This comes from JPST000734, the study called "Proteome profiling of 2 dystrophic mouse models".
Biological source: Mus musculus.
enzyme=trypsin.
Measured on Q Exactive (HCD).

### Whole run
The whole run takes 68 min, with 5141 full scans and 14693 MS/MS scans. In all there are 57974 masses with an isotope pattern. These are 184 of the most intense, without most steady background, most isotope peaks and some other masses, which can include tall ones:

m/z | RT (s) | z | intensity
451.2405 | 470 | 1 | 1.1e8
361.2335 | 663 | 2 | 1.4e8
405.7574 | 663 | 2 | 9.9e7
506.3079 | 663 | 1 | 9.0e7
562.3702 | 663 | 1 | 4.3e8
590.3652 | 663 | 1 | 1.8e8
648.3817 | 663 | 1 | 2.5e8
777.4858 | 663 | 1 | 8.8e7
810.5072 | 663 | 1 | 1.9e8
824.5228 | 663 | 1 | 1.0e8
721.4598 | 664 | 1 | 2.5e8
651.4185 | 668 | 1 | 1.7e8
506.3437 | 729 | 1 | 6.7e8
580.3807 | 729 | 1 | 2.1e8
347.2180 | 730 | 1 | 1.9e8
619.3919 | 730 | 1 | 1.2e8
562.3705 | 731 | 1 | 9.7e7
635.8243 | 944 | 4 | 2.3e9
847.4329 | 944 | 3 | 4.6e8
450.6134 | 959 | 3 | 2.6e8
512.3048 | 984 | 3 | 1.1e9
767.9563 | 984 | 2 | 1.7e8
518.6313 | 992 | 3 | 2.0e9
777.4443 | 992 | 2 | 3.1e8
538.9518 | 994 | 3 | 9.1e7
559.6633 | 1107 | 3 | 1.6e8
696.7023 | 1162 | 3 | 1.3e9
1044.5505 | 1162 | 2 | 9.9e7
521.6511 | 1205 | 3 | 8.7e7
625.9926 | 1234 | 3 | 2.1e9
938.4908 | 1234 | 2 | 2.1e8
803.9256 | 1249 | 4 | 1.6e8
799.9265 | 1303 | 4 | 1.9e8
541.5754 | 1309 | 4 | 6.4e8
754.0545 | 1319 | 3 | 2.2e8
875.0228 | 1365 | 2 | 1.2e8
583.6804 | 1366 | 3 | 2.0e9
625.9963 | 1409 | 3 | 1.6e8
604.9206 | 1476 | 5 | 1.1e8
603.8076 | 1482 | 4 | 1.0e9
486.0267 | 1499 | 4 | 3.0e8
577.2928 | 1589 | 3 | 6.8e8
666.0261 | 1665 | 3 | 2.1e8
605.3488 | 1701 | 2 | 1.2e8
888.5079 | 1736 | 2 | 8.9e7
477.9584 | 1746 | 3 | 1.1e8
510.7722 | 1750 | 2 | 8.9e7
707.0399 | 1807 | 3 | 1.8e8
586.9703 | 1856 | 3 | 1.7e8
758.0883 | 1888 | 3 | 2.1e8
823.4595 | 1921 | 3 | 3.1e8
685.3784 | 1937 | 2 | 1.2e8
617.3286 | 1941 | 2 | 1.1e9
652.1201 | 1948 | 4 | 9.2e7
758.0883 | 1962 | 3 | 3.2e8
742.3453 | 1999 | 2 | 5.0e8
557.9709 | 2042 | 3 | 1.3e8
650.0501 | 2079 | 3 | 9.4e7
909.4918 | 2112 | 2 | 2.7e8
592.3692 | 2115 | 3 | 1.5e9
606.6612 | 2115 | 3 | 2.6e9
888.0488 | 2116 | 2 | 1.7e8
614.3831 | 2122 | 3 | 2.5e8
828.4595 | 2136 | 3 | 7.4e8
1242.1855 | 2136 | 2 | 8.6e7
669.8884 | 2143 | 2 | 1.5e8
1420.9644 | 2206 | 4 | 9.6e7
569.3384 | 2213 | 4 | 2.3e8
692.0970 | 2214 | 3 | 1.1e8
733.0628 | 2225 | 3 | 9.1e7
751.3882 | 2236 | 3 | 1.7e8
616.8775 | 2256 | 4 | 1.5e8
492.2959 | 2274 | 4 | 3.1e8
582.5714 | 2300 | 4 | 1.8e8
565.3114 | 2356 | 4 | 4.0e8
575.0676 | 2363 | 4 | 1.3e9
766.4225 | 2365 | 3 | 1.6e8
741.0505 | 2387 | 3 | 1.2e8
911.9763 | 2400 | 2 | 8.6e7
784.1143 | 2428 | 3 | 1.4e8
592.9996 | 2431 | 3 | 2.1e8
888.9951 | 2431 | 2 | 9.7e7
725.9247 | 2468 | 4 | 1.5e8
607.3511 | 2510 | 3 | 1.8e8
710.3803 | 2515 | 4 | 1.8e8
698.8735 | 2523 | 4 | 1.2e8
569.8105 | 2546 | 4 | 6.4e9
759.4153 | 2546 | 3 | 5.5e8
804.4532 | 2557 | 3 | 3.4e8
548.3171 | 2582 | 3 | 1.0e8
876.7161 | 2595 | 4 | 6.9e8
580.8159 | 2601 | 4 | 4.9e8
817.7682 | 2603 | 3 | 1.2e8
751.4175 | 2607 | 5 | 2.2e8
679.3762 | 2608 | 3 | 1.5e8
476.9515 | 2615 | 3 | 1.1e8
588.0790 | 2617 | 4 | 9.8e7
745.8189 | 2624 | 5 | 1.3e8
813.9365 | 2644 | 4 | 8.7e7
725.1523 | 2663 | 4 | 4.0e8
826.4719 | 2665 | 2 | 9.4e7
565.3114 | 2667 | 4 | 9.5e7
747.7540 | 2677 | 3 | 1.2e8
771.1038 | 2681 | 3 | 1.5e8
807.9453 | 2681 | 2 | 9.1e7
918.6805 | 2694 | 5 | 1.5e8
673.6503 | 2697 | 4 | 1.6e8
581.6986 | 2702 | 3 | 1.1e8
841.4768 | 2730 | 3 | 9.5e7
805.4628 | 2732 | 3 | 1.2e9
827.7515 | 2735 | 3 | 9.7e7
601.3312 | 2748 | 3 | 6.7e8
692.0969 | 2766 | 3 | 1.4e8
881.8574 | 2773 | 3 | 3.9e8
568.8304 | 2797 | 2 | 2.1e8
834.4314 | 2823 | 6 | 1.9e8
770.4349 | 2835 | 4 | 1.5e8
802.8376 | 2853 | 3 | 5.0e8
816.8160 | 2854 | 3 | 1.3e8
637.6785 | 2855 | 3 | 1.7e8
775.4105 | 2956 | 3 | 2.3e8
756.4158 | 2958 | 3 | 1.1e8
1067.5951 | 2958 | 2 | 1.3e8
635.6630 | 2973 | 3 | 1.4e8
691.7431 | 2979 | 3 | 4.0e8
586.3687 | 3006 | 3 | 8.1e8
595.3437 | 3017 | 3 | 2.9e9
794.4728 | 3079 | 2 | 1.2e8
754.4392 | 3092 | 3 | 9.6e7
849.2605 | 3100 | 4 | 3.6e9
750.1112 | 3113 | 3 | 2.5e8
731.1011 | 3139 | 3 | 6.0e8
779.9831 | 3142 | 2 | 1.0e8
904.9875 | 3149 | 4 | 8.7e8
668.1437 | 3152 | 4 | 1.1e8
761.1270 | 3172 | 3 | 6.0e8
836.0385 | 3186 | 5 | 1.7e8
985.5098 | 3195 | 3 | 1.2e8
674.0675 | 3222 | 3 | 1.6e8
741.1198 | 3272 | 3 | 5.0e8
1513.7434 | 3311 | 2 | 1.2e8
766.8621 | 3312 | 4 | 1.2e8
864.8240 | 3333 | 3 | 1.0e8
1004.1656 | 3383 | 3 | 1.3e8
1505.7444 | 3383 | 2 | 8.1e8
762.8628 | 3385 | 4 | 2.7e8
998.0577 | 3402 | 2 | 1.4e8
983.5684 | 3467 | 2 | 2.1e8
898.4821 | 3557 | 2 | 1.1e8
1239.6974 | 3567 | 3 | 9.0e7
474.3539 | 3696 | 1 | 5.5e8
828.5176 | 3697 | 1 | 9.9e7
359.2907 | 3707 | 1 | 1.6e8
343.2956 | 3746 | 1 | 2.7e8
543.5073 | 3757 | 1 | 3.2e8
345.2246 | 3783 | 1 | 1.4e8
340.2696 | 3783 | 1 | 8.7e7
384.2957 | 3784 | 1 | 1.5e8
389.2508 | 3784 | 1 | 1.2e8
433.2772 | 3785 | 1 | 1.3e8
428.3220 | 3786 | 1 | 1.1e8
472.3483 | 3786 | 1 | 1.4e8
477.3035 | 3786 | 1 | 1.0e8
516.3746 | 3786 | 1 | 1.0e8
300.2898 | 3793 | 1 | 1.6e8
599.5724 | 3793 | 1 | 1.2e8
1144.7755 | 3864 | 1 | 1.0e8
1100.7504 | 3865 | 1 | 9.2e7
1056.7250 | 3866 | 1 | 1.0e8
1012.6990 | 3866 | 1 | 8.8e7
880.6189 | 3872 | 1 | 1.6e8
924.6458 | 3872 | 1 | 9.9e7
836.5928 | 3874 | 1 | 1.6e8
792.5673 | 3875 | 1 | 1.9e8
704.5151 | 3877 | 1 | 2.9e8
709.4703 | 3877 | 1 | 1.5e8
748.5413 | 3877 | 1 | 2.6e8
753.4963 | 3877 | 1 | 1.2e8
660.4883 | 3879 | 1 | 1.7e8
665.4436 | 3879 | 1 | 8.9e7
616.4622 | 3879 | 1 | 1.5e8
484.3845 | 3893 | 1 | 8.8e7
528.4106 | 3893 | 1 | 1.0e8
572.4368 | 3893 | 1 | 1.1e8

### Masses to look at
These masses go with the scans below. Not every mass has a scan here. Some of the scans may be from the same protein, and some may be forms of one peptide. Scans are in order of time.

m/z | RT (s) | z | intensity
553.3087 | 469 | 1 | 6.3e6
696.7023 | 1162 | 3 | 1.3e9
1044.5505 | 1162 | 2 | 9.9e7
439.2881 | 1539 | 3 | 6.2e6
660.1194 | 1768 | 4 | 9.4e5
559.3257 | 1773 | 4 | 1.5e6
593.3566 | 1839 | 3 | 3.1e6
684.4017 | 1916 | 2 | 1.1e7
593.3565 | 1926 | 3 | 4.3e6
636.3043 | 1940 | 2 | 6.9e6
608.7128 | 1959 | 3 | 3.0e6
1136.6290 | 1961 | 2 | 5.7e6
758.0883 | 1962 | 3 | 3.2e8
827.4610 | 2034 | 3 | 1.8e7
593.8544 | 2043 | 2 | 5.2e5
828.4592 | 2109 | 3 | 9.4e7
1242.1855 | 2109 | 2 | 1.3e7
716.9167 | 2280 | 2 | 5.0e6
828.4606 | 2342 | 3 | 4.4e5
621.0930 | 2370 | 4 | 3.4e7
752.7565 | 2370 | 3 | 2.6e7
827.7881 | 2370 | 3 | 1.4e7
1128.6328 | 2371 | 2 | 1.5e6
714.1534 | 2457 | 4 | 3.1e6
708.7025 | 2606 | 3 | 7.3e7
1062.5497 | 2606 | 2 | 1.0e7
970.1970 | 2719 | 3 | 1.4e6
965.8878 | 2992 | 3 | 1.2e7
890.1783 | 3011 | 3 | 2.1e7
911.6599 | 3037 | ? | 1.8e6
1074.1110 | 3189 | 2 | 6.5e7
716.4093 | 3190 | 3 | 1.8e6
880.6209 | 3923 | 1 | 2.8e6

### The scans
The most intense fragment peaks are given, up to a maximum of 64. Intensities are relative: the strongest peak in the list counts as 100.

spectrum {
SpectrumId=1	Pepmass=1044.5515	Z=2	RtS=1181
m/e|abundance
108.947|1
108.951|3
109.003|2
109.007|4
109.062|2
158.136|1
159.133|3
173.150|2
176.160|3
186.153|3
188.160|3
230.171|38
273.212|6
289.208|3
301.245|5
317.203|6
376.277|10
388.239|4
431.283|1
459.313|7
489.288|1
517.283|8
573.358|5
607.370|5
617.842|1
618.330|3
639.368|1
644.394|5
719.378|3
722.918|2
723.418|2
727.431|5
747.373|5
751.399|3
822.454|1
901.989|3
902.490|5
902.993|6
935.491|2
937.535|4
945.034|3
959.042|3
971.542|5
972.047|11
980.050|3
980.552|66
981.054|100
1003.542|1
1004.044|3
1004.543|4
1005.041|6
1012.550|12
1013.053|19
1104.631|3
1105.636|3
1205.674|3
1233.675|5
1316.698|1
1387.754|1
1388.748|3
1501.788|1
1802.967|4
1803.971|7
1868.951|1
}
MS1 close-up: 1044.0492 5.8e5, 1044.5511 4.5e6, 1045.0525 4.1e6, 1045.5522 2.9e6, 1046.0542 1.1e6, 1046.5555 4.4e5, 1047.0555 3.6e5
Assignments:
376.277  y(1)
317.203  b(1)
388.239  b(2)
517.283  b(3)
618.330  b(4)
747.373  b(5)
1104.631  b(6)
1233.675  b(7)
459.313  y(2)-CH4SO
573.358  y(3)-CH4SO
644.394  y(4)-CH4SO
1387.754  b(9)-CH4SO
1501.788  b(10)-CH4SO
289.208  a(1)
489.288  a(3)
719.378  a(5)
1205.674  a(7)
1012.550  precursor-CH4SO(2+)
230.171  intact tag
1013.053  precursor-CH4SO(2+) M+1
1105.636  b(6) M+1
Top candidate: [+229.1629]-SAETEK[+229.1629]EM[+15.9949]ANM[+15.9949]K[+229.1629] (90%)

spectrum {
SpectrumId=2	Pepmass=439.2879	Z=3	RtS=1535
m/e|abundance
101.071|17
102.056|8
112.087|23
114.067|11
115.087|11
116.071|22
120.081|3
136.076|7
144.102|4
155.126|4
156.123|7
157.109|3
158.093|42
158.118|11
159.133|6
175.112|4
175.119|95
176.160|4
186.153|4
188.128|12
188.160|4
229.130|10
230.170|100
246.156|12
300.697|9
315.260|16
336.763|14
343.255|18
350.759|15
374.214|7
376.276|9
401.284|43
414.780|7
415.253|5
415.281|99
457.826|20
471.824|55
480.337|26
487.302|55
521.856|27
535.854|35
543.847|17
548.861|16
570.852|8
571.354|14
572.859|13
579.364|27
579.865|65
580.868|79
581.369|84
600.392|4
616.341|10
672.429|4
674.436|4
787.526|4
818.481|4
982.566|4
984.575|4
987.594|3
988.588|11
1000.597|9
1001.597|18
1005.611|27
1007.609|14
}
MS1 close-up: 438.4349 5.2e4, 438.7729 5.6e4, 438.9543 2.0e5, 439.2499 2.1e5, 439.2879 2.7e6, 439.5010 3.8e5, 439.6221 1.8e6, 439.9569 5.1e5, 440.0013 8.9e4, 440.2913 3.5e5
Assignments:
175.119  y(1)
246.156  y(2)
374.214  y(3)
487.302  y(4)
616.341  y(5)
343.255  b(1)
350.759  b(2)(2+)
415.281  b(3)(2+)
471.824  b(4)(2+)
535.854  b(5)(2+)
157.109  y(1)-H2O
158.093  y(1)-NH3
229.130  y(2)-NH3
315.260  a(1)
600.392  internal K[+229.1629]EL
101.071  immonium Q
102.056  immonium E
112.087  immonium R-NH3
230.170  intact tag
Top candidate: [+229.1629]-IK[+229.1629]ELQAR (50%); or [+229.1629]-LK[+229.1629]ELQAR (50%)
Mass alone cannot separate the I and L versions.

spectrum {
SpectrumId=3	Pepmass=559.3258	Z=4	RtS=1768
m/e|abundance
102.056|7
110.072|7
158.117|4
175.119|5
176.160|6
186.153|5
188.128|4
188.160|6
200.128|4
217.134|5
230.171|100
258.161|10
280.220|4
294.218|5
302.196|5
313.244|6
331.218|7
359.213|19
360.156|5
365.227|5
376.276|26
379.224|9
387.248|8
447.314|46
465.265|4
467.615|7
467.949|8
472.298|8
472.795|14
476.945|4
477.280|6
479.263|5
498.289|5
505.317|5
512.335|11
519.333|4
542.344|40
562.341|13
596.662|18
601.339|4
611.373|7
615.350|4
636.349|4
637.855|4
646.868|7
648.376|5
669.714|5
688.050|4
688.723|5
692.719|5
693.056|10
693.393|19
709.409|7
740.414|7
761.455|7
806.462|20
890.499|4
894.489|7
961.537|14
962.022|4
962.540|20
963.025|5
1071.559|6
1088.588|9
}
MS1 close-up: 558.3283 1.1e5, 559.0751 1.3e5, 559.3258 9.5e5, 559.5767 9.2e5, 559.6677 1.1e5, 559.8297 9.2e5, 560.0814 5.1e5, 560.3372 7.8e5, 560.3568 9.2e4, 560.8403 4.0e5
Assignments:
376.276  y(1)
447.314  y(2)
562.341  y(3)
709.409  y(4)
806.462  y(5)
359.213  b(1)
258.161  b(2)(2+)
379.224  b(4)(2+)
479.263  b(6)(2+)
1071.559  b(7)
476.945  b(8)(3+)
894.489  b(11)(2+)
596.662  b(11)(3+)
498.289  b(2)-NH3
611.373  b(3)-NH3
740.414  b(4)-NH3
331.218  a(1)
360.156  internal PFD
102.056  immonium E
230.171  intact tag
477.280  b(8)(3+) M+1
Top candidate: [+229.1629]-ERIEAQ[+0.9840]NK[+229.1629]PFDAK[+229.1629] (70%); or [+229.1629]-ERIEAQN[+0.9840]K[+229.1629]PFDAK[+229.1629] (25%)
These differ only in where the modification sits.

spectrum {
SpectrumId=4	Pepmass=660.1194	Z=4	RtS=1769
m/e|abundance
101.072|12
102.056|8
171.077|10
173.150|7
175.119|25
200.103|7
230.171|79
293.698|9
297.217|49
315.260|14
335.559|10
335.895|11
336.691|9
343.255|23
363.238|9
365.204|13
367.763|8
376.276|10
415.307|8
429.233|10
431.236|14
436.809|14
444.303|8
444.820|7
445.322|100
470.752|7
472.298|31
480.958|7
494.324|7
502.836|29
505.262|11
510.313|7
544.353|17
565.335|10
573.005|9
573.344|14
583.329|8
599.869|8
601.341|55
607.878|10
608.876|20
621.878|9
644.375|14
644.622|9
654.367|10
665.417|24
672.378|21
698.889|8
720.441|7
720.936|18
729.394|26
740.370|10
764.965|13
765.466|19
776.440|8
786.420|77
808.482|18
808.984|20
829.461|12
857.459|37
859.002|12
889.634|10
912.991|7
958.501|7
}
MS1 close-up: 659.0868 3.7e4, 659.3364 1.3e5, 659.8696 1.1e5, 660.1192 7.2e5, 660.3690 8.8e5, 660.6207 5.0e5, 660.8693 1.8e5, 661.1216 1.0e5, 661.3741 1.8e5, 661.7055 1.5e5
Assignments:
175.119  y(1)
889.634  y(3)
445.322  y(3)(2+)
297.217  y(3)(3+)
502.836  y(4)(2+)
335.559  y(4)(3+)
343.255  b(1)
472.298  b(2)
601.341  b(3)
672.378  b(4)
729.394  b(5)
786.420  b(6)
857.459  b(7)
958.501  b(8)
436.809  y(3)-NH3(2+)
494.324  y(4)-NH3(2+)
583.329  b(3)-H2O
654.367  b(4)-H2O
315.260  a(1)
444.303  a(2)
573.344  a(3)
829.461  a(7)
200.103  internal AQ
101.072  immonium Q
102.056  immonium E
230.171  intact tag
335.895  y(4)(3+) M+1
Top candidate: [+229.1629]-LEEAGGATSAQIEM[+15.9949]N[+0.9840]K[+229.1629]K[+229.1629]R (98%)

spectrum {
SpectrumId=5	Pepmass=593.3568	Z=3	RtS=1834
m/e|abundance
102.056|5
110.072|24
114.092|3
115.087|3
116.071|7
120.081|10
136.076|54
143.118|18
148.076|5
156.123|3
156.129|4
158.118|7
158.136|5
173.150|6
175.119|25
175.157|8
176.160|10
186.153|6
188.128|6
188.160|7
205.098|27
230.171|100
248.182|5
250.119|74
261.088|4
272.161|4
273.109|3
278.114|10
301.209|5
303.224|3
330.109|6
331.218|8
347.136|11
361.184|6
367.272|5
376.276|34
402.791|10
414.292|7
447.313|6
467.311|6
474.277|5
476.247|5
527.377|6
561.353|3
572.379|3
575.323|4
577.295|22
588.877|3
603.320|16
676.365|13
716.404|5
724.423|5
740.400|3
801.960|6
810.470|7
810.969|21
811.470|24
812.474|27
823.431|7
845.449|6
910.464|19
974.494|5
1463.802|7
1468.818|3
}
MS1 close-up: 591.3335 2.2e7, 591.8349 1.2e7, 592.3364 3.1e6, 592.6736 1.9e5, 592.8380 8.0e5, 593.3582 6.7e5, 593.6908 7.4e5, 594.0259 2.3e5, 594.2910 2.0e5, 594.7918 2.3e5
Assignments: none made
Top candidate: no reliable match

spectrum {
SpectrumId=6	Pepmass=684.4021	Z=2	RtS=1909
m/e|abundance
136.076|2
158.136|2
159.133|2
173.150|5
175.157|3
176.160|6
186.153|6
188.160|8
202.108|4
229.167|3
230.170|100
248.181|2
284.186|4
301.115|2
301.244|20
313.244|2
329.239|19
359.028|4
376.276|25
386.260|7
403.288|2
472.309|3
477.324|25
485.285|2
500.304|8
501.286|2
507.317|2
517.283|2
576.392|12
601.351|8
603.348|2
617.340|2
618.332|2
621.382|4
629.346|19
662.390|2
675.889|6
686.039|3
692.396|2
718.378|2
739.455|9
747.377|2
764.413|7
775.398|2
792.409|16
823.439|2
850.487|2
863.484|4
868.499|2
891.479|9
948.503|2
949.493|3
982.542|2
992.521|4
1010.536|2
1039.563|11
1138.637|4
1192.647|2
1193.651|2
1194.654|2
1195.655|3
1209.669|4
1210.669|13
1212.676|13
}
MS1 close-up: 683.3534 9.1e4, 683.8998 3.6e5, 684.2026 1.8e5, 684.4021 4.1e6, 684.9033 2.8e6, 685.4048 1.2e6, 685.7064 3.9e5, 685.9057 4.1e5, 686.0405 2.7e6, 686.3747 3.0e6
Assignments:
376.276  y(1)
477.324  y(2)
576.392  y(3)
739.455  y(4)
868.499  y(5)
982.542  y(6)
1039.563  y(7)
329.239  b(1)
386.260  b(2)
500.304  b(3)
629.346  b(4)
792.409  b(5)
891.479  b(6)
992.521  b(7)
850.487  y(5)-H2O
301.244  a(1)
472.309  a(3)
601.351  a(4)
764.413  a(5)
863.484  a(6)
675.889  precursor-NH3(2+)
301.115  internal GNE
136.076  immonium Y
230.170  intact tag
Top candidate: [+229.1629]-VGNEYVTK[+229.1629] (99%)

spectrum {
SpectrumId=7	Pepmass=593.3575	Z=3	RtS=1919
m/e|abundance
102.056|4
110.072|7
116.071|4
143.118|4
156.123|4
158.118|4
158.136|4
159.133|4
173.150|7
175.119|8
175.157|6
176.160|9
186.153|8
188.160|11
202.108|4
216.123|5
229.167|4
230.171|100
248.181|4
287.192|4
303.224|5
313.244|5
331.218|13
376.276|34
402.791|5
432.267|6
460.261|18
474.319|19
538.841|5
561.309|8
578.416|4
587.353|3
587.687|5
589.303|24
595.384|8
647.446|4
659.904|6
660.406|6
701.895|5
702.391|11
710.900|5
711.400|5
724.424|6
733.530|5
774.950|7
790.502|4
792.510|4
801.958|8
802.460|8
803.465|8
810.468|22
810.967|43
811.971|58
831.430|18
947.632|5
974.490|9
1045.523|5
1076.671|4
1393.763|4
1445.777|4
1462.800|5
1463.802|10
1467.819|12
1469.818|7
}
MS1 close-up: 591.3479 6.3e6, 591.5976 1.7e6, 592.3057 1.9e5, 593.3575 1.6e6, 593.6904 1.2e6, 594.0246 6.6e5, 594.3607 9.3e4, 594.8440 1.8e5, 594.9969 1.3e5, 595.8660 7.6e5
Assignments:
376.276  y(1)
733.530  y(2)
402.791  y(3)(2+)
947.632  y(4)
474.319  y(4)(2+)
1076.671  y(5)
538.841  y(5)(2+)
595.384  y(6)(2+)
659.904  y(7)(2+)
724.424  y(8)(2+)
331.218  b(1)
460.261  b(2)
589.303  b(3)
702.391  b(4)
831.430  b(5)
974.490  b(6)
1045.523  b(7)
701.895  b(8)(2+)
303.224  a(1)
432.267  a(2)
561.309  a(3)
587.353  precursor-H2O(3+)
102.056  immonium E
230.171  intact tag
587.687  precursor-H2O(3+) M+1
660.406  y(7)(2+) M+1
Top candidate: [+229.1629]-TEELEE[+14.0157]AK[+229.1629]K[+229.1629] (90%)

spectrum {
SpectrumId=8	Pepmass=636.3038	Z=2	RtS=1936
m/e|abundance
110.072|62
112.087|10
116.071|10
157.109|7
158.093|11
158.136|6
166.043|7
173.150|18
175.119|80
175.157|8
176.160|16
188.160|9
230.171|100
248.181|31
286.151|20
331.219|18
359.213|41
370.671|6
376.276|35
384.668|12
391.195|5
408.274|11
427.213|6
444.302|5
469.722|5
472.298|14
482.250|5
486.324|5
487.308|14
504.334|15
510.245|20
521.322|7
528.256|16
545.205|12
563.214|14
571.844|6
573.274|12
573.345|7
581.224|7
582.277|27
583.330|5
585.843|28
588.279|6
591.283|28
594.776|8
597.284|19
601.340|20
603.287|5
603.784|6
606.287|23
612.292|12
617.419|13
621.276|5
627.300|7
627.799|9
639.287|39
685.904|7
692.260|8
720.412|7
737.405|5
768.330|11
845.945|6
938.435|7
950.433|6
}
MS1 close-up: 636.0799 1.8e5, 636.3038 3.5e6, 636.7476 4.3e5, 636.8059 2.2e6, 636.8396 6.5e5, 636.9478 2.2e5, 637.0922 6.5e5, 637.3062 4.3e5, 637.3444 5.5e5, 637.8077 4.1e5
Assignments:
175.119  y(1)
391.195  y(3)
359.213  b(1)
472.298  b(2)
639.287  b(3)
768.330  b(4)
157.109  y(1)-H2O
158.093  y(1)-NH3
286.151  y(2)-H2O
621.276  b(3)-H2O
950.433  b(6)-H2O
331.219  a(1)
444.302  a(2)
627.300  precursor-H2O(2+)
112.087  immonium R-NH3
230.171  intact tag
627.799  precursor-H2O(2+) M+1
Top candidate: [+229.1629]-ELEEISER plus a calcium ion in place of two protons (+37.947 Da), site not determined (45%); or [+229.1629]-ELEELSER with a calcium ion in place of two protons (+37.947 Da); the site is not settled (45%)
Mass alone cannot separate the I and L versions.

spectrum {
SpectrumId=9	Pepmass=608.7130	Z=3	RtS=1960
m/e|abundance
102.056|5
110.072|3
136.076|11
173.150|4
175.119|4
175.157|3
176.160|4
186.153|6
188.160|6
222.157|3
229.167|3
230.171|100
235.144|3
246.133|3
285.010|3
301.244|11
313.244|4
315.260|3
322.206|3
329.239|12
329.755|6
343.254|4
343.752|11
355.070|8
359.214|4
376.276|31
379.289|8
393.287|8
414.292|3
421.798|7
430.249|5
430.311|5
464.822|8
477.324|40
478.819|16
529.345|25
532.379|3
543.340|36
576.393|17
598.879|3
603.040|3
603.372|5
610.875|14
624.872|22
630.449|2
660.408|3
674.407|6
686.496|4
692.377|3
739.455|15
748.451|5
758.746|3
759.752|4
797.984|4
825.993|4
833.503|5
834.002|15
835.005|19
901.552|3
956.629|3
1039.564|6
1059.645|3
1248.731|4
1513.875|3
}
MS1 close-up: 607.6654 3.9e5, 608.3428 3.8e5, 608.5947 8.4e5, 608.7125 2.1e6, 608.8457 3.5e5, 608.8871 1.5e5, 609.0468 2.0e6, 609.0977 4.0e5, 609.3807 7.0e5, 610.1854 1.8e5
Relative to scan 6, the neutral mass is about 456.33 Da heavier. The peaks in common include that scan's b(1), y(1), y(2), y(3), y(4) and y(7). Shifted by that mass: that scan's b(3) to 956.629 (b(5) here), b(5) to 1248.731 (b(7) here).
Assignments:
376.276  y(1)
477.324  y(2)
576.393  y(3)
739.455  y(4)
1039.564  y(7)
748.451  y(9)(2+)
329.239  b(1)
686.496  b(2)
343.752  b(2)(2+)
393.287  b(3)(2+)
421.798  b(4)(2+)
956.629  b(5)
478.819  b(5)(2+)
543.340  b(6)(2+)
1248.731  b(7)
624.872  b(7)(2+)
674.407  b(8)(2+)
301.244  a(1)
603.040  precursor-NH3(3+)
102.056  immonium E
136.076  immonium Y
230.171  intact tag
603.372  precursor-NH3(3+) M+1
Top candidate: [+229.1629]-VK[+229.1629]VGNEYVTK[+229.1629] (99%)

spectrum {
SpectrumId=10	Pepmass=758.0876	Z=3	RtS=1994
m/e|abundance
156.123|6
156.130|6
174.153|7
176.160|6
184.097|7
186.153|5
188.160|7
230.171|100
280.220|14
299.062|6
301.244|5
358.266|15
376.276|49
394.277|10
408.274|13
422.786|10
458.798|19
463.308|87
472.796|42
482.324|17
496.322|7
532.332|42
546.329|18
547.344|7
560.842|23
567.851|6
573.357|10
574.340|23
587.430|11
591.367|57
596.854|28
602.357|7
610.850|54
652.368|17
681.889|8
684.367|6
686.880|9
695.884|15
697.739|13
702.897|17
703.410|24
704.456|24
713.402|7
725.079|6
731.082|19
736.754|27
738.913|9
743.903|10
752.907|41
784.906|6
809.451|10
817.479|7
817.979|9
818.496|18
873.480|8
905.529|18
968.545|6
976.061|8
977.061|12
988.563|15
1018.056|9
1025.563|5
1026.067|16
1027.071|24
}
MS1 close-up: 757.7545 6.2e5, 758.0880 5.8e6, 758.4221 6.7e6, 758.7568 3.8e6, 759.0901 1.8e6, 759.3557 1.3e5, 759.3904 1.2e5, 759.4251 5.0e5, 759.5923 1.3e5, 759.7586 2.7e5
Assignments:
376.276  y(1)
463.308  y(2)
591.367  y(3)
704.456  y(4)
818.496  y(5)
905.529  y(6)
587.430  b(1)
408.274  b(2)(2+)
472.796  b(3)(2+)
546.329  b(4)(2+)
610.850  b(5)(2+)
684.367  b(6)(2+)
784.906  b(8)(2+)
358.266  y(1)-H2O
573.357  y(3)-H2O
574.340  y(3)-NH3
988.563  y(7)-CH4SO
736.754  precursor-CH4SO(3+)
230.171  intact tag
Top candidate: [+229.1629]-K[+229.1629]K[+100.0160]EFEM[+15.9949]SNLQSK[+229.1629] (90%)

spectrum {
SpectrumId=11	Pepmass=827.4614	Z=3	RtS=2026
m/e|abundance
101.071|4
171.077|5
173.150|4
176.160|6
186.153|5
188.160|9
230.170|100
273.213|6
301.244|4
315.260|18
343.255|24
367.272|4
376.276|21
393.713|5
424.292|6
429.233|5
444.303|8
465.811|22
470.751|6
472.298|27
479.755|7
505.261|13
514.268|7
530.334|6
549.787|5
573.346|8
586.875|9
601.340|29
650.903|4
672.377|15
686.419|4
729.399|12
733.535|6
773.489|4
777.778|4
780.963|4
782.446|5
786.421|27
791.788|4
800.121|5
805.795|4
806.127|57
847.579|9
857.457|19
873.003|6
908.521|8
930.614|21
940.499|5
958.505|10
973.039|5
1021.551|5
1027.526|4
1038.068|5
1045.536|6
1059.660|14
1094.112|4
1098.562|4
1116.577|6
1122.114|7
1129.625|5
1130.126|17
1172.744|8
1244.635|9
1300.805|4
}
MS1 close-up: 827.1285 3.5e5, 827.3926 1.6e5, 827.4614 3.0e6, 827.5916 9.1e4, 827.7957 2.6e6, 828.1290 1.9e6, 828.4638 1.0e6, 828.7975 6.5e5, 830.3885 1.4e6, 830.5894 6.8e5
Against scan 4, this peptide measures about 157.09 Da lighter. Recurring here: that scan's b(1), b(2), b(3), b(4), b(5), b(6), b(7) and b(8). Moved by the same mass, divided by the ion's charge: that scan's y(4)(2+) to 424.292 (y(3)(2+) here).
Assignments:
376.276  y(1)
733.535  y(2)
367.272  y(2)(2+)
847.579  y(3)
424.292  y(3)(2+)
343.255  b(1)
472.298  b(2)
601.340  b(3)
672.377  b(4)
729.399  b(5)
786.421  b(6)
857.457  b(7)
958.505  b(8)
1045.536  b(9)
1116.577  b(10)
1244.635  b(11)
930.614  y(4)-CH4SO
1059.660  y(5)-CH4SO
1172.744  y(6)-CH4SO
1300.805  y(7)-CH4SO
940.499  b(8)-H2O
1027.526  b(9)-H2O
1098.562  b(10)-H2O
315.260  a(1)
444.303  a(2)
573.346  a(3)
806.127  precursor-CH4SO(3+)
101.071  immonium Q
230.170  intact tag
Top candidate: [+229.1629]-LEEAGGATSAQIEM[+15.9949]NK[+229.1629]K[+229.1629] (99%)

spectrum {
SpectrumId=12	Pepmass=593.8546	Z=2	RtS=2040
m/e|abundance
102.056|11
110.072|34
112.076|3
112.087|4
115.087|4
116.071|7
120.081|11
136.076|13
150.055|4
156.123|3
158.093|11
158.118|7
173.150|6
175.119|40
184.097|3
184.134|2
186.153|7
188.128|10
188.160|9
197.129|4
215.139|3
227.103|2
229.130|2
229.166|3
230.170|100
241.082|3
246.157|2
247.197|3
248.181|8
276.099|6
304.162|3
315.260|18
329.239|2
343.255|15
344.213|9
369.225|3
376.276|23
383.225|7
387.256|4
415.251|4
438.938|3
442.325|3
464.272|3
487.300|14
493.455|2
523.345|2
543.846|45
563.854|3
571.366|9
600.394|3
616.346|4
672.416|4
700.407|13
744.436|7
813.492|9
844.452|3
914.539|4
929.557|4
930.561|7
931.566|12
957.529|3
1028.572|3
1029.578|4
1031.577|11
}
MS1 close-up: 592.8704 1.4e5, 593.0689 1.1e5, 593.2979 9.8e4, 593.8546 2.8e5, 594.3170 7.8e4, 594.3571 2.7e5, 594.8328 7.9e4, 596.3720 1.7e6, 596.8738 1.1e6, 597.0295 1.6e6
Assignments:
175.119  y(1)
246.157  y(2)
487.300  y(4)
616.346  y(5)
844.452  y(6)
343.255  b(1)
571.366  b(2)
700.407  b(3)
813.492  b(4)
158.093  y(1)-NH3
229.130  y(2)-NH3
315.260  a(1)
672.416  a(3)
102.056  immonium E
112.087  immonium R-NH3
230.170  intact tag
Top candidate: [+229.1629]-IK[+100.0160]ELQAR (45%); or [+229.1629]-LK[+100.0160]ELQAR (45%)
Mass alone cannot separate the I and L versions.

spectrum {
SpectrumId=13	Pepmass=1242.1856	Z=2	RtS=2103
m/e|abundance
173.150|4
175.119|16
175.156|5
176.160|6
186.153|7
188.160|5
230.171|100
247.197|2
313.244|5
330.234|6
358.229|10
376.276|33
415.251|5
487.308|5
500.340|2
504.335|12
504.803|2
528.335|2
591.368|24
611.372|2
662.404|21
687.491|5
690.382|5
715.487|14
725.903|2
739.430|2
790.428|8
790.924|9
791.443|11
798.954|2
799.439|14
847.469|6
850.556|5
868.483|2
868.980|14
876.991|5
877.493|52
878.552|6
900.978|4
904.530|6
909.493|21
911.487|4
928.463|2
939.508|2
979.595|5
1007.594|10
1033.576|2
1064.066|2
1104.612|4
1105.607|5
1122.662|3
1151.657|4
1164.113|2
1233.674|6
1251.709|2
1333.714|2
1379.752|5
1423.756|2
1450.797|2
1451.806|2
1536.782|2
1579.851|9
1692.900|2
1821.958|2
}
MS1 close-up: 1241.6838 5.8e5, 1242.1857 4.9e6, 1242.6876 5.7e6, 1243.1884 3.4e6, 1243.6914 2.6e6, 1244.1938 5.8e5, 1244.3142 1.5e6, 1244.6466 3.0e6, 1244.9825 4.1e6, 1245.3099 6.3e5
Assignments:
376.276  y(1)
504.335  y(2)
591.368  y(3)
662.404  y(4)
791.443  y(5)
904.530  y(6)
1033.576  y(7)
1104.612  y(8)
1333.714  y(10)
358.229  b(1)
715.487  b(2)
878.552  b(3)
1007.594  b(4)
1251.709  b(6)
1379.752  b(7)
690.382  b(7)(2+)
1450.797  b(8)
725.903  b(8)(2+)
1579.851  b(9)
790.428  b(9)(2+)
1821.958  b(11)
911.487  b(11)(2+)
487.308  y(2)-NH3
330.234  a(1)
687.491  a(2)
850.556  a(3)
979.595  a(4)
1233.674  precursor-NH3(2+)
230.171  intact tag
790.924  b(9)(2+) M+1
1105.607  y(8) M+1
1451.806  b(8) M+1
Top candidate: [+229.1629]-QK[+229.1629]YEE[+14.0157]TQAELEASQK[+229.1629] (85%); or something unlisted (15%)

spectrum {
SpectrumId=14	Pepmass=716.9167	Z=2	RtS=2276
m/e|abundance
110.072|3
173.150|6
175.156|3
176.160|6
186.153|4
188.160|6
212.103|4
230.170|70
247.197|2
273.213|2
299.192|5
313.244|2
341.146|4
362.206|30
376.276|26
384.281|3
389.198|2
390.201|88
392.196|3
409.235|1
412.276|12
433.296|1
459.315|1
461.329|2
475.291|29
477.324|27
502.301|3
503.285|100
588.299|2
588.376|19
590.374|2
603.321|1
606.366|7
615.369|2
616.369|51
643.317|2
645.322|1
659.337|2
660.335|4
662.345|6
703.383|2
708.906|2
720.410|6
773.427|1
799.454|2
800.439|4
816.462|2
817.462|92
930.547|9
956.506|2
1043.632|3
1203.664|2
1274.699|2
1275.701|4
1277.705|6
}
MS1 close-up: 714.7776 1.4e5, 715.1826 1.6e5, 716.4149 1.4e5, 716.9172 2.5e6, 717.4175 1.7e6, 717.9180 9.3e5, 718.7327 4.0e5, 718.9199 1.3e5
Assignments:
376.276  y(1)
477.324  y(2)
606.366  y(3)
720.410  y(4)
817.462  y(5)
409.235  y(5)(2+)
930.547  y(6)
1043.632  y(7)
390.201  b(1)
503.285  b(2)
616.369  b(3)
956.506  b(6)
459.315  y(2)-H2O
703.383  y(4)-NH3
799.454  y(5)-H2O
800.439  y(5)-NH3
362.206  a(1)
475.291  a(2)
588.376  a(3)
212.103  internal PN
341.146  internal PNE
230.170  intact tag
Top candidate: [+229.1629]-C[+57.0215]IIPNETK[+229.1629] (50%); or [+229.1629]-C[+57.0215]LIPNETK[+229.1629] (50%)
Mass alone cannot separate the I and L versions.

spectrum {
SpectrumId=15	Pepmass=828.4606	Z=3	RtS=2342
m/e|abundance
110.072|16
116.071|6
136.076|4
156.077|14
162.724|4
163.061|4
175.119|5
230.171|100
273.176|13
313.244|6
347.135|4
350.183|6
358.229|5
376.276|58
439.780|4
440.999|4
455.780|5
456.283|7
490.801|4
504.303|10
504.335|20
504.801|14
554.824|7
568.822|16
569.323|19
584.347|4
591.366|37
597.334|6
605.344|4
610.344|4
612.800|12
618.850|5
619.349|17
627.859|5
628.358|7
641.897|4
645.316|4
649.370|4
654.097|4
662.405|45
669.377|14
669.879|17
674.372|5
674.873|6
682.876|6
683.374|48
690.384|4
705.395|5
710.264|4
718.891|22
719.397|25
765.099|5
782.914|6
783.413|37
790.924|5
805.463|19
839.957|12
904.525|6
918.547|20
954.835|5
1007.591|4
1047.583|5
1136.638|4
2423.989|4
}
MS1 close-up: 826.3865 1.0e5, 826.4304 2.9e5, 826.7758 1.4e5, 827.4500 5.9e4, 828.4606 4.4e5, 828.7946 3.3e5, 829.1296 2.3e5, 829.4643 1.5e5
Same neutral mass as scan 13, in a different charge state, but 4 min later. A modification may sit on another residue here, which would move the fragments between the two sites. Shared peaks include scan 13's b(1), b(4), y(1), y(2), y(3) and y(4).
Assignments:
376.276  y(1)
504.335  y(2)
591.366  y(3)
662.405  y(4)
805.463  y(5)
918.547  y(6)
1047.583  y(7)
674.372  y(10)(2+)
358.229  b(1)
439.780  b(3)(2+)
1007.591  b(4)
504.303  b(4)(2+)
1136.638  b(5)
568.822  b(5)(2+)
619.349  b(6)(2+)
683.374  b(7)(2+)
718.891  b(8)(2+)
783.413  b(9)(2+)
839.957  b(10)(2+)
610.344  b(6)-H2O(2+)
136.076  immonium Y
230.171  intact tag
569.323  b(5)(2+) M+1
674.873  y(10)(2+) M+1
719.397  b(8)(2+) M+1
Top candidate: [+229.1629]-QK[+229.1629]YEETQAELE[+14.0157]ASQK[+229.1629] (90%)

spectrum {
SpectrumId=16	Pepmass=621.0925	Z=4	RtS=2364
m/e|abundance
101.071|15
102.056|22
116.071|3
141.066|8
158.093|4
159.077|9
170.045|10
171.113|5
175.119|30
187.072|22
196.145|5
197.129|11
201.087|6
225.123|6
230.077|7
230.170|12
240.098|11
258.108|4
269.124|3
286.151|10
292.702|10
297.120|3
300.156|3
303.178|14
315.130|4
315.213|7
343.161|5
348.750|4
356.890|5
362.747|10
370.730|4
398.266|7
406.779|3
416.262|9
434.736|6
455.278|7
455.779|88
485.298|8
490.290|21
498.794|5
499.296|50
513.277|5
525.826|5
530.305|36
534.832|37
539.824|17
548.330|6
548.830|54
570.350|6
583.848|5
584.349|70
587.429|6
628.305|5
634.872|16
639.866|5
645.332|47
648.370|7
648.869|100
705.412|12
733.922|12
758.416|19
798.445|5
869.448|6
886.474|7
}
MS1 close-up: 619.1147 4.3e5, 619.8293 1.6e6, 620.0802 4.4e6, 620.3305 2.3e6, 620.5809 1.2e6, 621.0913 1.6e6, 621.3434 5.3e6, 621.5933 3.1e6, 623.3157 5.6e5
Assignments:
175.119  y(1)
303.178  y(2)
416.262  y(3)
530.305  y(4)
645.332  y(5)
758.416  y(6)
886.474  y(7)
587.429  b(1)
362.747  b(2)(2+)
398.266  b(3)(2+)
455.779  b(4)(2+)
499.296  b(5)(2+)
548.830  b(6)(2+)
584.349  b(7)(2+)
648.869  b(8)(2+)
705.412  b(9)(2+)
733.922  b(10)(2+)
798.445  b(11)(2+)
158.093  y(1)-NH3
286.151  y(2)-NH3
513.277  y(4)-NH3
628.305  y(5)-NH3
869.448  y(7)-NH3
434.736  y(7)-H2O(2+)
490.290  b(5)-H2O(2+)
539.824  b(6)-H2O(2+)
639.866  b(8)-H2O(2+)
159.077  internal AD-CO
171.113  internal VA
187.072  internal AD
201.087  internal AE
230.077  internal DN
240.098  internal EQ-H2O
258.108  internal EQ
297.120  internal GEQ-H2O
300.156  internal VAE
315.130  internal GEQ
343.161  internal IDN
101.071  immonium Q
102.056  immonium E
230.170  intact tag
Top candidate: [+229.1629]-K[+229.1629]HADSVAELGEQIDNLQR (99%)

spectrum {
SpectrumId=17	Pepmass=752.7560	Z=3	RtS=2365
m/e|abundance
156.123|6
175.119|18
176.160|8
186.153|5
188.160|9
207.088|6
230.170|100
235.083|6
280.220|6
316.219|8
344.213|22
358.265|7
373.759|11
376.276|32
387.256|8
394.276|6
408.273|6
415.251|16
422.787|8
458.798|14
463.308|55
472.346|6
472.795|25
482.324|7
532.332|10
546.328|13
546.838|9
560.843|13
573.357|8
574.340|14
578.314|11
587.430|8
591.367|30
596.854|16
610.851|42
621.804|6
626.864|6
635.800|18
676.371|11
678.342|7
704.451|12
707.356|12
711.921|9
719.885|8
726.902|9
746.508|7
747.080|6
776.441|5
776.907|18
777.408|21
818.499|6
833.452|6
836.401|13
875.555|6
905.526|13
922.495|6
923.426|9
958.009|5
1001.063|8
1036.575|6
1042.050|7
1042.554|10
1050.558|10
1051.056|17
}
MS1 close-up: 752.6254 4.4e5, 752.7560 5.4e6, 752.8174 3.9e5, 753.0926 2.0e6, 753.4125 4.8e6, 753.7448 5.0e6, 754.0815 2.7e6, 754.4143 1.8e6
Against scan 10, this peptide measures about 15.99 Da lighter. Shared peaks include scan 10's b(4)(2+), b(5)(2+), y(1), y(2), y(3), y(4), y(5) and y(6). Moved by the same mass, divided by the ion's charge: scan 10's b(6)(2+) to 676.371, b(8)(2+) to 776.907.
Assignments:
376.276  y(1)
463.308  y(2)
591.367  y(3)
704.451  y(4)
818.499  y(5)
905.526  y(6)
1036.575  y(7)
587.430  b(1)
408.273  b(2)(2+)
472.795  b(3)(2+)
546.328  b(4)(2+)
610.851  b(5)(2+)
676.371  b(6)(2+)
719.885  b(7)(2+)
776.907  b(8)(2+)
833.452  b(9)(2+)
358.265  y(1)-H2O
573.357  y(3)-H2O
574.340  y(3)-NH3
344.213  y(4)-NH3(2+)
747.080  precursor-NH3(3+)
230.170  intact tag
777.408  b(8)(2+) M+1
Top candidate: [+229.1629]-K[+229.1629]K[+100.0160]EFEMSNLQSK[+229.1629] (90%)

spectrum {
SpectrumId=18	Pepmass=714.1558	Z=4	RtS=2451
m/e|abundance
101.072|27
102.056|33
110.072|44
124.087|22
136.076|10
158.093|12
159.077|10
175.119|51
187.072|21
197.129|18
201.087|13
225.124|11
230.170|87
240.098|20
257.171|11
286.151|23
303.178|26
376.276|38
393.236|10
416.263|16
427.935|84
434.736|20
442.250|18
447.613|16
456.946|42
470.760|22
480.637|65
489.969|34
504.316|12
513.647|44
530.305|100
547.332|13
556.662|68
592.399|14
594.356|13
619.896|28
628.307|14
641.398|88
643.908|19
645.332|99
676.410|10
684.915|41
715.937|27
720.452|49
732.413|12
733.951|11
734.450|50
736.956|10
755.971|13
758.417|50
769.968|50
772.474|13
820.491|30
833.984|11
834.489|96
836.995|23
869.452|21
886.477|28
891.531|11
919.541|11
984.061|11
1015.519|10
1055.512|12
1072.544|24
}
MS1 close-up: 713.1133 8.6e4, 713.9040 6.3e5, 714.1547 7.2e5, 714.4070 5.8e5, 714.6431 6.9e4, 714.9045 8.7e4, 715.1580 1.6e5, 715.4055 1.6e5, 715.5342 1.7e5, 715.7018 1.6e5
Assignments:
175.119  y(1)
303.178  y(2)
416.263  y(3)
530.305  y(4)
645.332  y(5)
758.417  y(6)
886.477  y(7)
1015.519  y(8)
1072.544  y(9)
158.093  y(1)-NH3
286.151  y(2)-NH3
628.307  y(5)-NH3
869.452  y(7)-NH3
434.736  y(7)-H2O(2+)
1055.512  y(9)-NH3
101.072  immonium Q
102.056  immonium E
110.072  immonium H
230.170  intact tag
Top candidate: [+229.1629]-K[+229.1629]K[+229.1629]HADTVAELGEQIDNLQR selected as M+1 (90%)

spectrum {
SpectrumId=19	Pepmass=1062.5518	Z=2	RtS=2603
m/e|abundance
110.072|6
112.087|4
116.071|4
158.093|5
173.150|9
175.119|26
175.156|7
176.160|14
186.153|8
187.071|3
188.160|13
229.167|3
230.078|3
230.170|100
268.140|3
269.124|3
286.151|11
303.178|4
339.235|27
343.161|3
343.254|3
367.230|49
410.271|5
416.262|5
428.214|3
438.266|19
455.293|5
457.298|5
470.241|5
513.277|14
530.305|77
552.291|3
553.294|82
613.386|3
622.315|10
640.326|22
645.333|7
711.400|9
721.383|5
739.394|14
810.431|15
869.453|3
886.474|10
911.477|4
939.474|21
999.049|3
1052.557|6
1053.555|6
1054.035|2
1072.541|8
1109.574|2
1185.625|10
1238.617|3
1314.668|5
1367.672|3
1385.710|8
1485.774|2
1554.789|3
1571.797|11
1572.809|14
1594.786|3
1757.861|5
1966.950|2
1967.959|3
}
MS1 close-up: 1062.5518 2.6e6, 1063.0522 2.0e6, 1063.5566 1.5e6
Against scan 16, the neutral mass is about 357.25 Da lighter. Shared peaks include that scan's y(1), y(2), y(3), y(4), y(5) and y(7).
Assignments:
175.119  y(1)
303.178  y(2)
416.262  y(3)
530.305  y(4)
645.333  y(5)
886.474  y(7)
1072.541  y(9)
1185.625  y(10)
1314.668  y(11)
1385.710  y(12)
1571.797  y(14)
1757.861  y(16)
367.230  b(1)
438.266  b(2)
553.294  b(3)
640.326  b(4)
739.394  b(5)
810.431  b(6)
939.474  b(7)
1052.557  b(8)
1109.574  b(9)
1238.617  b(10)
1594.786  b(13)
158.093  y(1)-NH3
286.151  y(2)-NH3
513.277  y(4)-NH3
869.453  y(7)-NH3
1554.789  y(14)-NH3
622.315  b(4)-H2O
721.383  b(5)-H2O
339.235  a(1)
410.271  a(2)
711.400  a(5)
911.477  a(7)
1054.035  precursor-NH3(2+)
187.071  internal AD
230.078  internal DN
343.161  internal IDN
428.214  internal LGEQ
110.072  immonium H
112.087  immonium R-NH3
230.170  intact tag
1053.555  b(8) M+1
1572.809  y(14) M+1
Top candidate: [+229.1629]-HADSVAELGEQIDNLQR (99%)

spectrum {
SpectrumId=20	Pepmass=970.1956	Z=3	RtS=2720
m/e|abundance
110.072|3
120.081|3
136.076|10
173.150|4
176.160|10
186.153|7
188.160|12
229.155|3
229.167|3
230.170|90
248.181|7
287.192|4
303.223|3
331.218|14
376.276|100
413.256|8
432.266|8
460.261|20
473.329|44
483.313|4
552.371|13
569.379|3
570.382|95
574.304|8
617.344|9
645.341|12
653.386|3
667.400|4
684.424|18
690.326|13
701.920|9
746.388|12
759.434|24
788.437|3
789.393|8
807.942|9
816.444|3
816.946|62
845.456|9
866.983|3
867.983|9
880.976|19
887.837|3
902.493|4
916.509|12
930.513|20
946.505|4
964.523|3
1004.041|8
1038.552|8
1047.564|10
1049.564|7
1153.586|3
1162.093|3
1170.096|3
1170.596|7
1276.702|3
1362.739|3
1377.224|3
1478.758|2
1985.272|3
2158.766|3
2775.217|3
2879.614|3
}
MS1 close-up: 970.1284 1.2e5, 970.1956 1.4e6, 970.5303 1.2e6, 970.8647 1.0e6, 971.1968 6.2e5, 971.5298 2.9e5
Assignments:
376.276  y(1)
473.329  y(2)
570.382  y(3)
684.424  y(4)
902.493  y(6)
1049.564  y(7)
1276.702  y(9)
331.218  b(1)
460.261  b(2)
574.304  b(4)
645.341  b(5)
746.388  b(6)
845.456  b(7)
946.505  b(8)
701.920  b(10)(2+)
759.434  b(11)(2+)
816.946  b(12)(2+)
880.976  b(13)(2+)
930.513  b(14)(2+)
1004.041  b(15)(2+)
1047.564  b(16)(2+)
1170.096  b(18)(2+)
552.371  y(3)-H2O
667.400  y(4)-NH3
807.942  b(12)-H2O(2+)
1038.552  b(16)-H2O(2+)
303.223  a(1)
432.266  a(2)
617.344  a(5)
964.523  precursor-NH3(3+)
120.081  immonium F
230.170  intact tag
1170.596  b(18)(2+) M+1
Top candidate: [+229.1629]-TEGGATVTVK[+229.1629]DDQVFSMNPPK[+229.1629] (99%)

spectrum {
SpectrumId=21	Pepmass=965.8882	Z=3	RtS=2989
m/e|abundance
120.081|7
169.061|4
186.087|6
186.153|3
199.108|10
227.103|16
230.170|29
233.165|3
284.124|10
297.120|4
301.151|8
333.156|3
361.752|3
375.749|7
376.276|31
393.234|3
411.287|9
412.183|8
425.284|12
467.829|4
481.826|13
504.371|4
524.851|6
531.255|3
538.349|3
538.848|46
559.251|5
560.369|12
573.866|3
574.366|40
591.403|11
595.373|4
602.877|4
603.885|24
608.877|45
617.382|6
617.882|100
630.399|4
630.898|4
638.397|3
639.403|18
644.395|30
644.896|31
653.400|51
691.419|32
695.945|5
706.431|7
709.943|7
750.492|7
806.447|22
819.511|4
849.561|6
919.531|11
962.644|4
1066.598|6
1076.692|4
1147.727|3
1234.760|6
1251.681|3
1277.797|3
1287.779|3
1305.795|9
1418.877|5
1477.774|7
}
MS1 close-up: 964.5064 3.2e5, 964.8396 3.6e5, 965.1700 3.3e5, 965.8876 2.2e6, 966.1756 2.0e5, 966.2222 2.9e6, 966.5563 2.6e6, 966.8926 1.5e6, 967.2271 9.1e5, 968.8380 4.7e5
Assignments:
376.276  y(1)
691.419  y(3)
806.447  y(4)
919.531  y(5)
1066.598  y(6)
1251.681  y(8)
1477.774  y(10)
393.234  b(1)
750.492  b(2)
375.749  b(2)(2+)
849.561  b(3)
425.284  b(3)(2+)
962.644  b(4)
481.826  b(4)(2+)
1076.692  b(5)
538.848  b(5)(2+)
1147.727  b(6)
574.366  b(6)(2+)
1234.760  b(7)
617.882  b(7)(2+)
1305.795  b(8)
653.400  b(8)(2+)
1418.877  b(9)
709.943  b(9)(2+)
608.877  b(7)-H2O(2+)
1287.779  b(8)-H2O
644.395  b(8)-H2O(2+)
1277.797  a(8)
186.087  internal NA
199.108  internal PE-CO
227.103  internal PE
284.124  internal PEG
333.156  internal GQF
412.183  internal PEGQ
559.251  internal PEGQF
120.081  immonium F
230.170  intact tag
644.896  b(8)-H2O(2+) M+1
Top candidate: [+229.1629]-YK[+229.1629]VLNASAIPEGQFIDSK[+100.0160]K[+229.1629] (90%)

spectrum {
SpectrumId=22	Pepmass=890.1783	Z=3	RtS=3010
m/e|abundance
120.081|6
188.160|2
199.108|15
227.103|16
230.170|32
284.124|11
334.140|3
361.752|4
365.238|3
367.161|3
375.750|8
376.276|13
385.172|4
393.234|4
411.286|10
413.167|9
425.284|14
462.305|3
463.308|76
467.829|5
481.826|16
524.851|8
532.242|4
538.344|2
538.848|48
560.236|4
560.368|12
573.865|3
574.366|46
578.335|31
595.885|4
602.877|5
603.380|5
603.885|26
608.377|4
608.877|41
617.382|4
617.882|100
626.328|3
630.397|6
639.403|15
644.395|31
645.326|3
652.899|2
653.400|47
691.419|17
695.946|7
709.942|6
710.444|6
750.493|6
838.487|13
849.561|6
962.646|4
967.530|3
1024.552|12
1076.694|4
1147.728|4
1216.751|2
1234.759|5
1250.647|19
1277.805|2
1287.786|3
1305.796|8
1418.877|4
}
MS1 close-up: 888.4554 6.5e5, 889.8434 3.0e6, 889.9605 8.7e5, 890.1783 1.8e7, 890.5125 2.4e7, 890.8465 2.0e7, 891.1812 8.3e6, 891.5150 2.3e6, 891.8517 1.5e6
Compared with scan 21, this peptide measures about 227.13 Da lighter. Shared peaks include that scan's b(6)(2+), b(7), b(7)(2+), b(8), b(8)(2+), b(9), b(9)(2+) and y(1). Shifted by that mass: scan 21's y(8) to 1024.552 (y(7) here), y(10) to 1250.647 (y(9) here).
Assignments:
376.276  y(1)
463.308  y(2)
578.335  y(3)
691.419  y(4)
838.487  y(5)
967.530  y(6)
1024.552  y(7)
1250.647  y(9)
393.234  b(1)
750.493  b(2)
375.750  b(2)(2+)
849.561  b(3)
425.284  b(3)(2+)
962.646  b(4)
481.826  b(4)(2+)
1076.694  b(5)
538.848  b(5)(2+)
1147.728  b(6)
574.366  b(6)(2+)
1234.759  b(7)
617.882  b(7)(2+)
1305.796  b(8)
653.400  b(8)(2+)
1418.877  b(9)
709.942  b(9)(2+)
1216.751  b(7)-H2O
608.877  b(7)-H2O(2+)
1287.786  b(8)-H2O
644.395  b(8)-H2O(2+)
365.238  a(1)
1277.805  a(8)
199.108  internal PE-CO
227.103  internal PE
284.124  internal PEG
334.140  internal GQ[+0.9840]F
413.167  internal PEGQ[+0.9840]
560.236  internal PEGQ[+0.9840]F
120.081  immonium F
230.170  intact tag
710.444  b(9)(2+) M+1
Top candidate: [+229.1629]-YK[+229.1629]VLNASAIPEGQ[+0.9840]FIDSK[+229.1629] (99%)

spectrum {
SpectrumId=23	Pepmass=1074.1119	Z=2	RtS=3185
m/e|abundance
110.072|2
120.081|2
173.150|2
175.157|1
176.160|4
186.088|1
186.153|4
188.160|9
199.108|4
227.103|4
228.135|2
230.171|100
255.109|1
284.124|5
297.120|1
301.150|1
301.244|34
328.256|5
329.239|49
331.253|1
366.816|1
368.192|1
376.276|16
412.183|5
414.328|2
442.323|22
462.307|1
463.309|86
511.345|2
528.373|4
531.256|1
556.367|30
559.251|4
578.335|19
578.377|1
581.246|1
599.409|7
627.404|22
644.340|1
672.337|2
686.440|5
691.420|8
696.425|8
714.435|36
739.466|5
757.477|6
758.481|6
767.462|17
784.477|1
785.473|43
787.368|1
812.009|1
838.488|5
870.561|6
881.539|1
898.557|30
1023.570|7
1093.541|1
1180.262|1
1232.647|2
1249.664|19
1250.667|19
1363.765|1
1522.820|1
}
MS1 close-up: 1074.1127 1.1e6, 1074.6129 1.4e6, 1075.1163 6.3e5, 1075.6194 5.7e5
Relative to scan 22, this peptide measures about 521.30 Da lighter. Shared peaks include scan 22's y(1), y(2), y(3), y(4) and y(5).
Assignments:
376.276  y(1)
463.309  y(2)
578.335  y(3)
691.420  y(4)
838.488  y(5)
1023.570  y(7)
1249.664  y(9)
329.239  b(1)
442.323  b(2)
556.367  b(3)
627.404  b(4)
714.435  b(5)
785.473  b(6)
898.557  b(7)
1232.647  y(9)-NH3
696.425  b(5)-H2O
767.462  b(6)-H2O
881.539  b(7)-NH3
301.244  a(1)
414.328  a(2)
528.373  a(3)
599.409  a(4)
686.440  a(5)
757.477  a(6)
870.561  a(7)
186.088  internal NA
199.108  internal PE-CO
227.103  internal PE
228.135  internal LN
284.124  internal PEG
412.183  internal PEGQ
559.251  internal PEGQF
672.337  internal PEGQFI
120.081  immonium F
230.171  intact tag
1250.667  y(9) M+1
Top candidate: [+229.1629]-VLNASAIPEGQFIDSK[+229.1629] (99%)

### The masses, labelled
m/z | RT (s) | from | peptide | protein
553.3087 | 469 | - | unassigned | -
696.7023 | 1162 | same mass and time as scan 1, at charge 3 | [+229.1629]-SAETEK[+229.1629]EM[+15.9949]ANM[+15.9949]K[+229.1629] | Myh4 (or a close relative)
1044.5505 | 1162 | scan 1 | [+229.1629]-SAETEK[+229.1629]EM[+15.9949]ANM[+15.9949]K[+229.1629] | Myh4 (or a close relative)
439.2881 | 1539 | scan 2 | [+229.1629]-IK[+229.1629]ELQAR (I or L uncertain) | Myh4 (or a close relative)
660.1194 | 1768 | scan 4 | [+229.1629]-LEEAGGATSAQIEM[+15.9949]N[+0.9840]K[+229.1629]K[+229.1629]R | Myh4 (or a close relative)
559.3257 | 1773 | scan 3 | [+229.1629]-ERIEAQ[+0.9840]NK[+229.1629]PFDAK[+229.1629] (site uncertain) | Myh4 (or a close relative)
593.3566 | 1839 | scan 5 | unassigned | -
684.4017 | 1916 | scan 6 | [+229.1629]-VGNEYVTK[+229.1629] | Myh4 (or a close relative)
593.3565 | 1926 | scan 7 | [+229.1629]-TEELEE[+14.0157]AK[+229.1629]K[+229.1629] | Myh4 (or a close relative)
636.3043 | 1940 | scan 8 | [+229.1629]-ELEEISER with a calcium ion in place of two protons (+37.947 Da) (unlocalised) (I or L uncertain) | Myh4 (or a close relative)
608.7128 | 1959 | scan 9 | [+229.1629]-VK[+229.1629]VGNEYVTK[+229.1629] | Myh4 (or a close relative)
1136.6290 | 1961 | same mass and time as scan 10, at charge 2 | [+229.1629]-K[+229.1629]K[+100.0160]EFEM[+15.9949]SNLQSK[+229.1629] | Myh4 (or a close relative)
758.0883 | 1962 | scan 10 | [+229.1629]-K[+229.1629]K[+100.0160]EFEM[+15.9949]SNLQSK[+229.1629] | Myh4 (or a close relative)
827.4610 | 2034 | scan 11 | [+229.1629]-LEEAGGATSAQIEM[+15.9949]NK[+229.1629]K[+229.1629] | Myh4 (or a close relative)
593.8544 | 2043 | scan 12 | [+229.1629]-IK[+100.0160]ELQAR (I or L uncertain) | Myh4 (or a close relative)
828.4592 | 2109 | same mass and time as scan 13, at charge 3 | [+229.1629]-QK[+229.1629]YEE[+14.0157]TQAELEASQK[+229.1629] | Myh4
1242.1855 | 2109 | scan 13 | [+229.1629]-QK[+229.1629]YEE[+14.0157]TQAELEASQK[+229.1629] | Myh4
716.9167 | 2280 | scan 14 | [+229.1629]-C[+57.0215]IIPNETK[+229.1629] (I or L uncertain) | Myh4 (or a close relative)
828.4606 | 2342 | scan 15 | [+229.1629]-QK[+229.1629]YEETQAELE[+14.0157]ASQK[+229.1629] | Myh4
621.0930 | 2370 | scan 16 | [+229.1629]-K[+229.1629]HADSVAELGEQIDNLQR | Myh4 (or a close relative)
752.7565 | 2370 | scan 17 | [+229.1629]-K[+229.1629]K[+100.0160]EFEMSNLQSK[+229.1629] | Myh4 (or a close relative)
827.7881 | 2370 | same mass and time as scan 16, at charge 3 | [+229.1629]-K[+229.1629]HADSVAELGEQIDNLQR | Myh4 (or a close relative)
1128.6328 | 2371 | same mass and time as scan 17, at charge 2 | [+229.1629]-K[+229.1629]K[+100.0160]EFEMSNLQSK[+229.1629] | Myh4 (or a close relative)
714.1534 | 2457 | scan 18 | [+229.1629]-K[+229.1629]K[+229.1629]HADTVAELGEQIDNLQR selected as M+1 | a variant or close relative of Myh4
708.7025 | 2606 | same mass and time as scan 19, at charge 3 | [+229.1629]-HADSVAELGEQIDNLQR | Myh4 (or a close relative)
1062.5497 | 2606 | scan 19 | [+229.1629]-HADSVAELGEQIDNLQR | Myh4 (or a close relative)
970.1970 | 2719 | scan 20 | [+229.1629]-TEGGATVTVK[+229.1629]DDQVFSMNPPK[+229.1629] | Myh4
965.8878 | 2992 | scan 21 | [+229.1629]-YK[+229.1629]VLNASAIPEGQFIDSK[+100.0160]K[+229.1629] | Myh4 (or a close relative)
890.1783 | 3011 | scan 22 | [+229.1629]-YK[+229.1629]VLNASAIPEGQ[+0.9840]FIDSK[+229.1629] | Myh4 (or a close relative)
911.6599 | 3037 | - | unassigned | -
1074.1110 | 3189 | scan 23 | [+229.1629]-VLNASAIPEGQFIDSK[+229.1629] | Myh4 (or a close relative)
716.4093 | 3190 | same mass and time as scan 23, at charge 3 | [+229.1629]-VLNASAIPEGQFIDSK[+229.1629] | Myh4 (or a close relative)
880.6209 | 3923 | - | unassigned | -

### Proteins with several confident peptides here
- Scans 1, 2, 3, 4, 6, 7, 8, 9, 10, 11, 12, 13, 14, 15, 16, 17, 18, 19, 20, 21, 22 and 23: 19 peptides of Myosin-4 (Myh4, Q5SX39) or of its close relatives.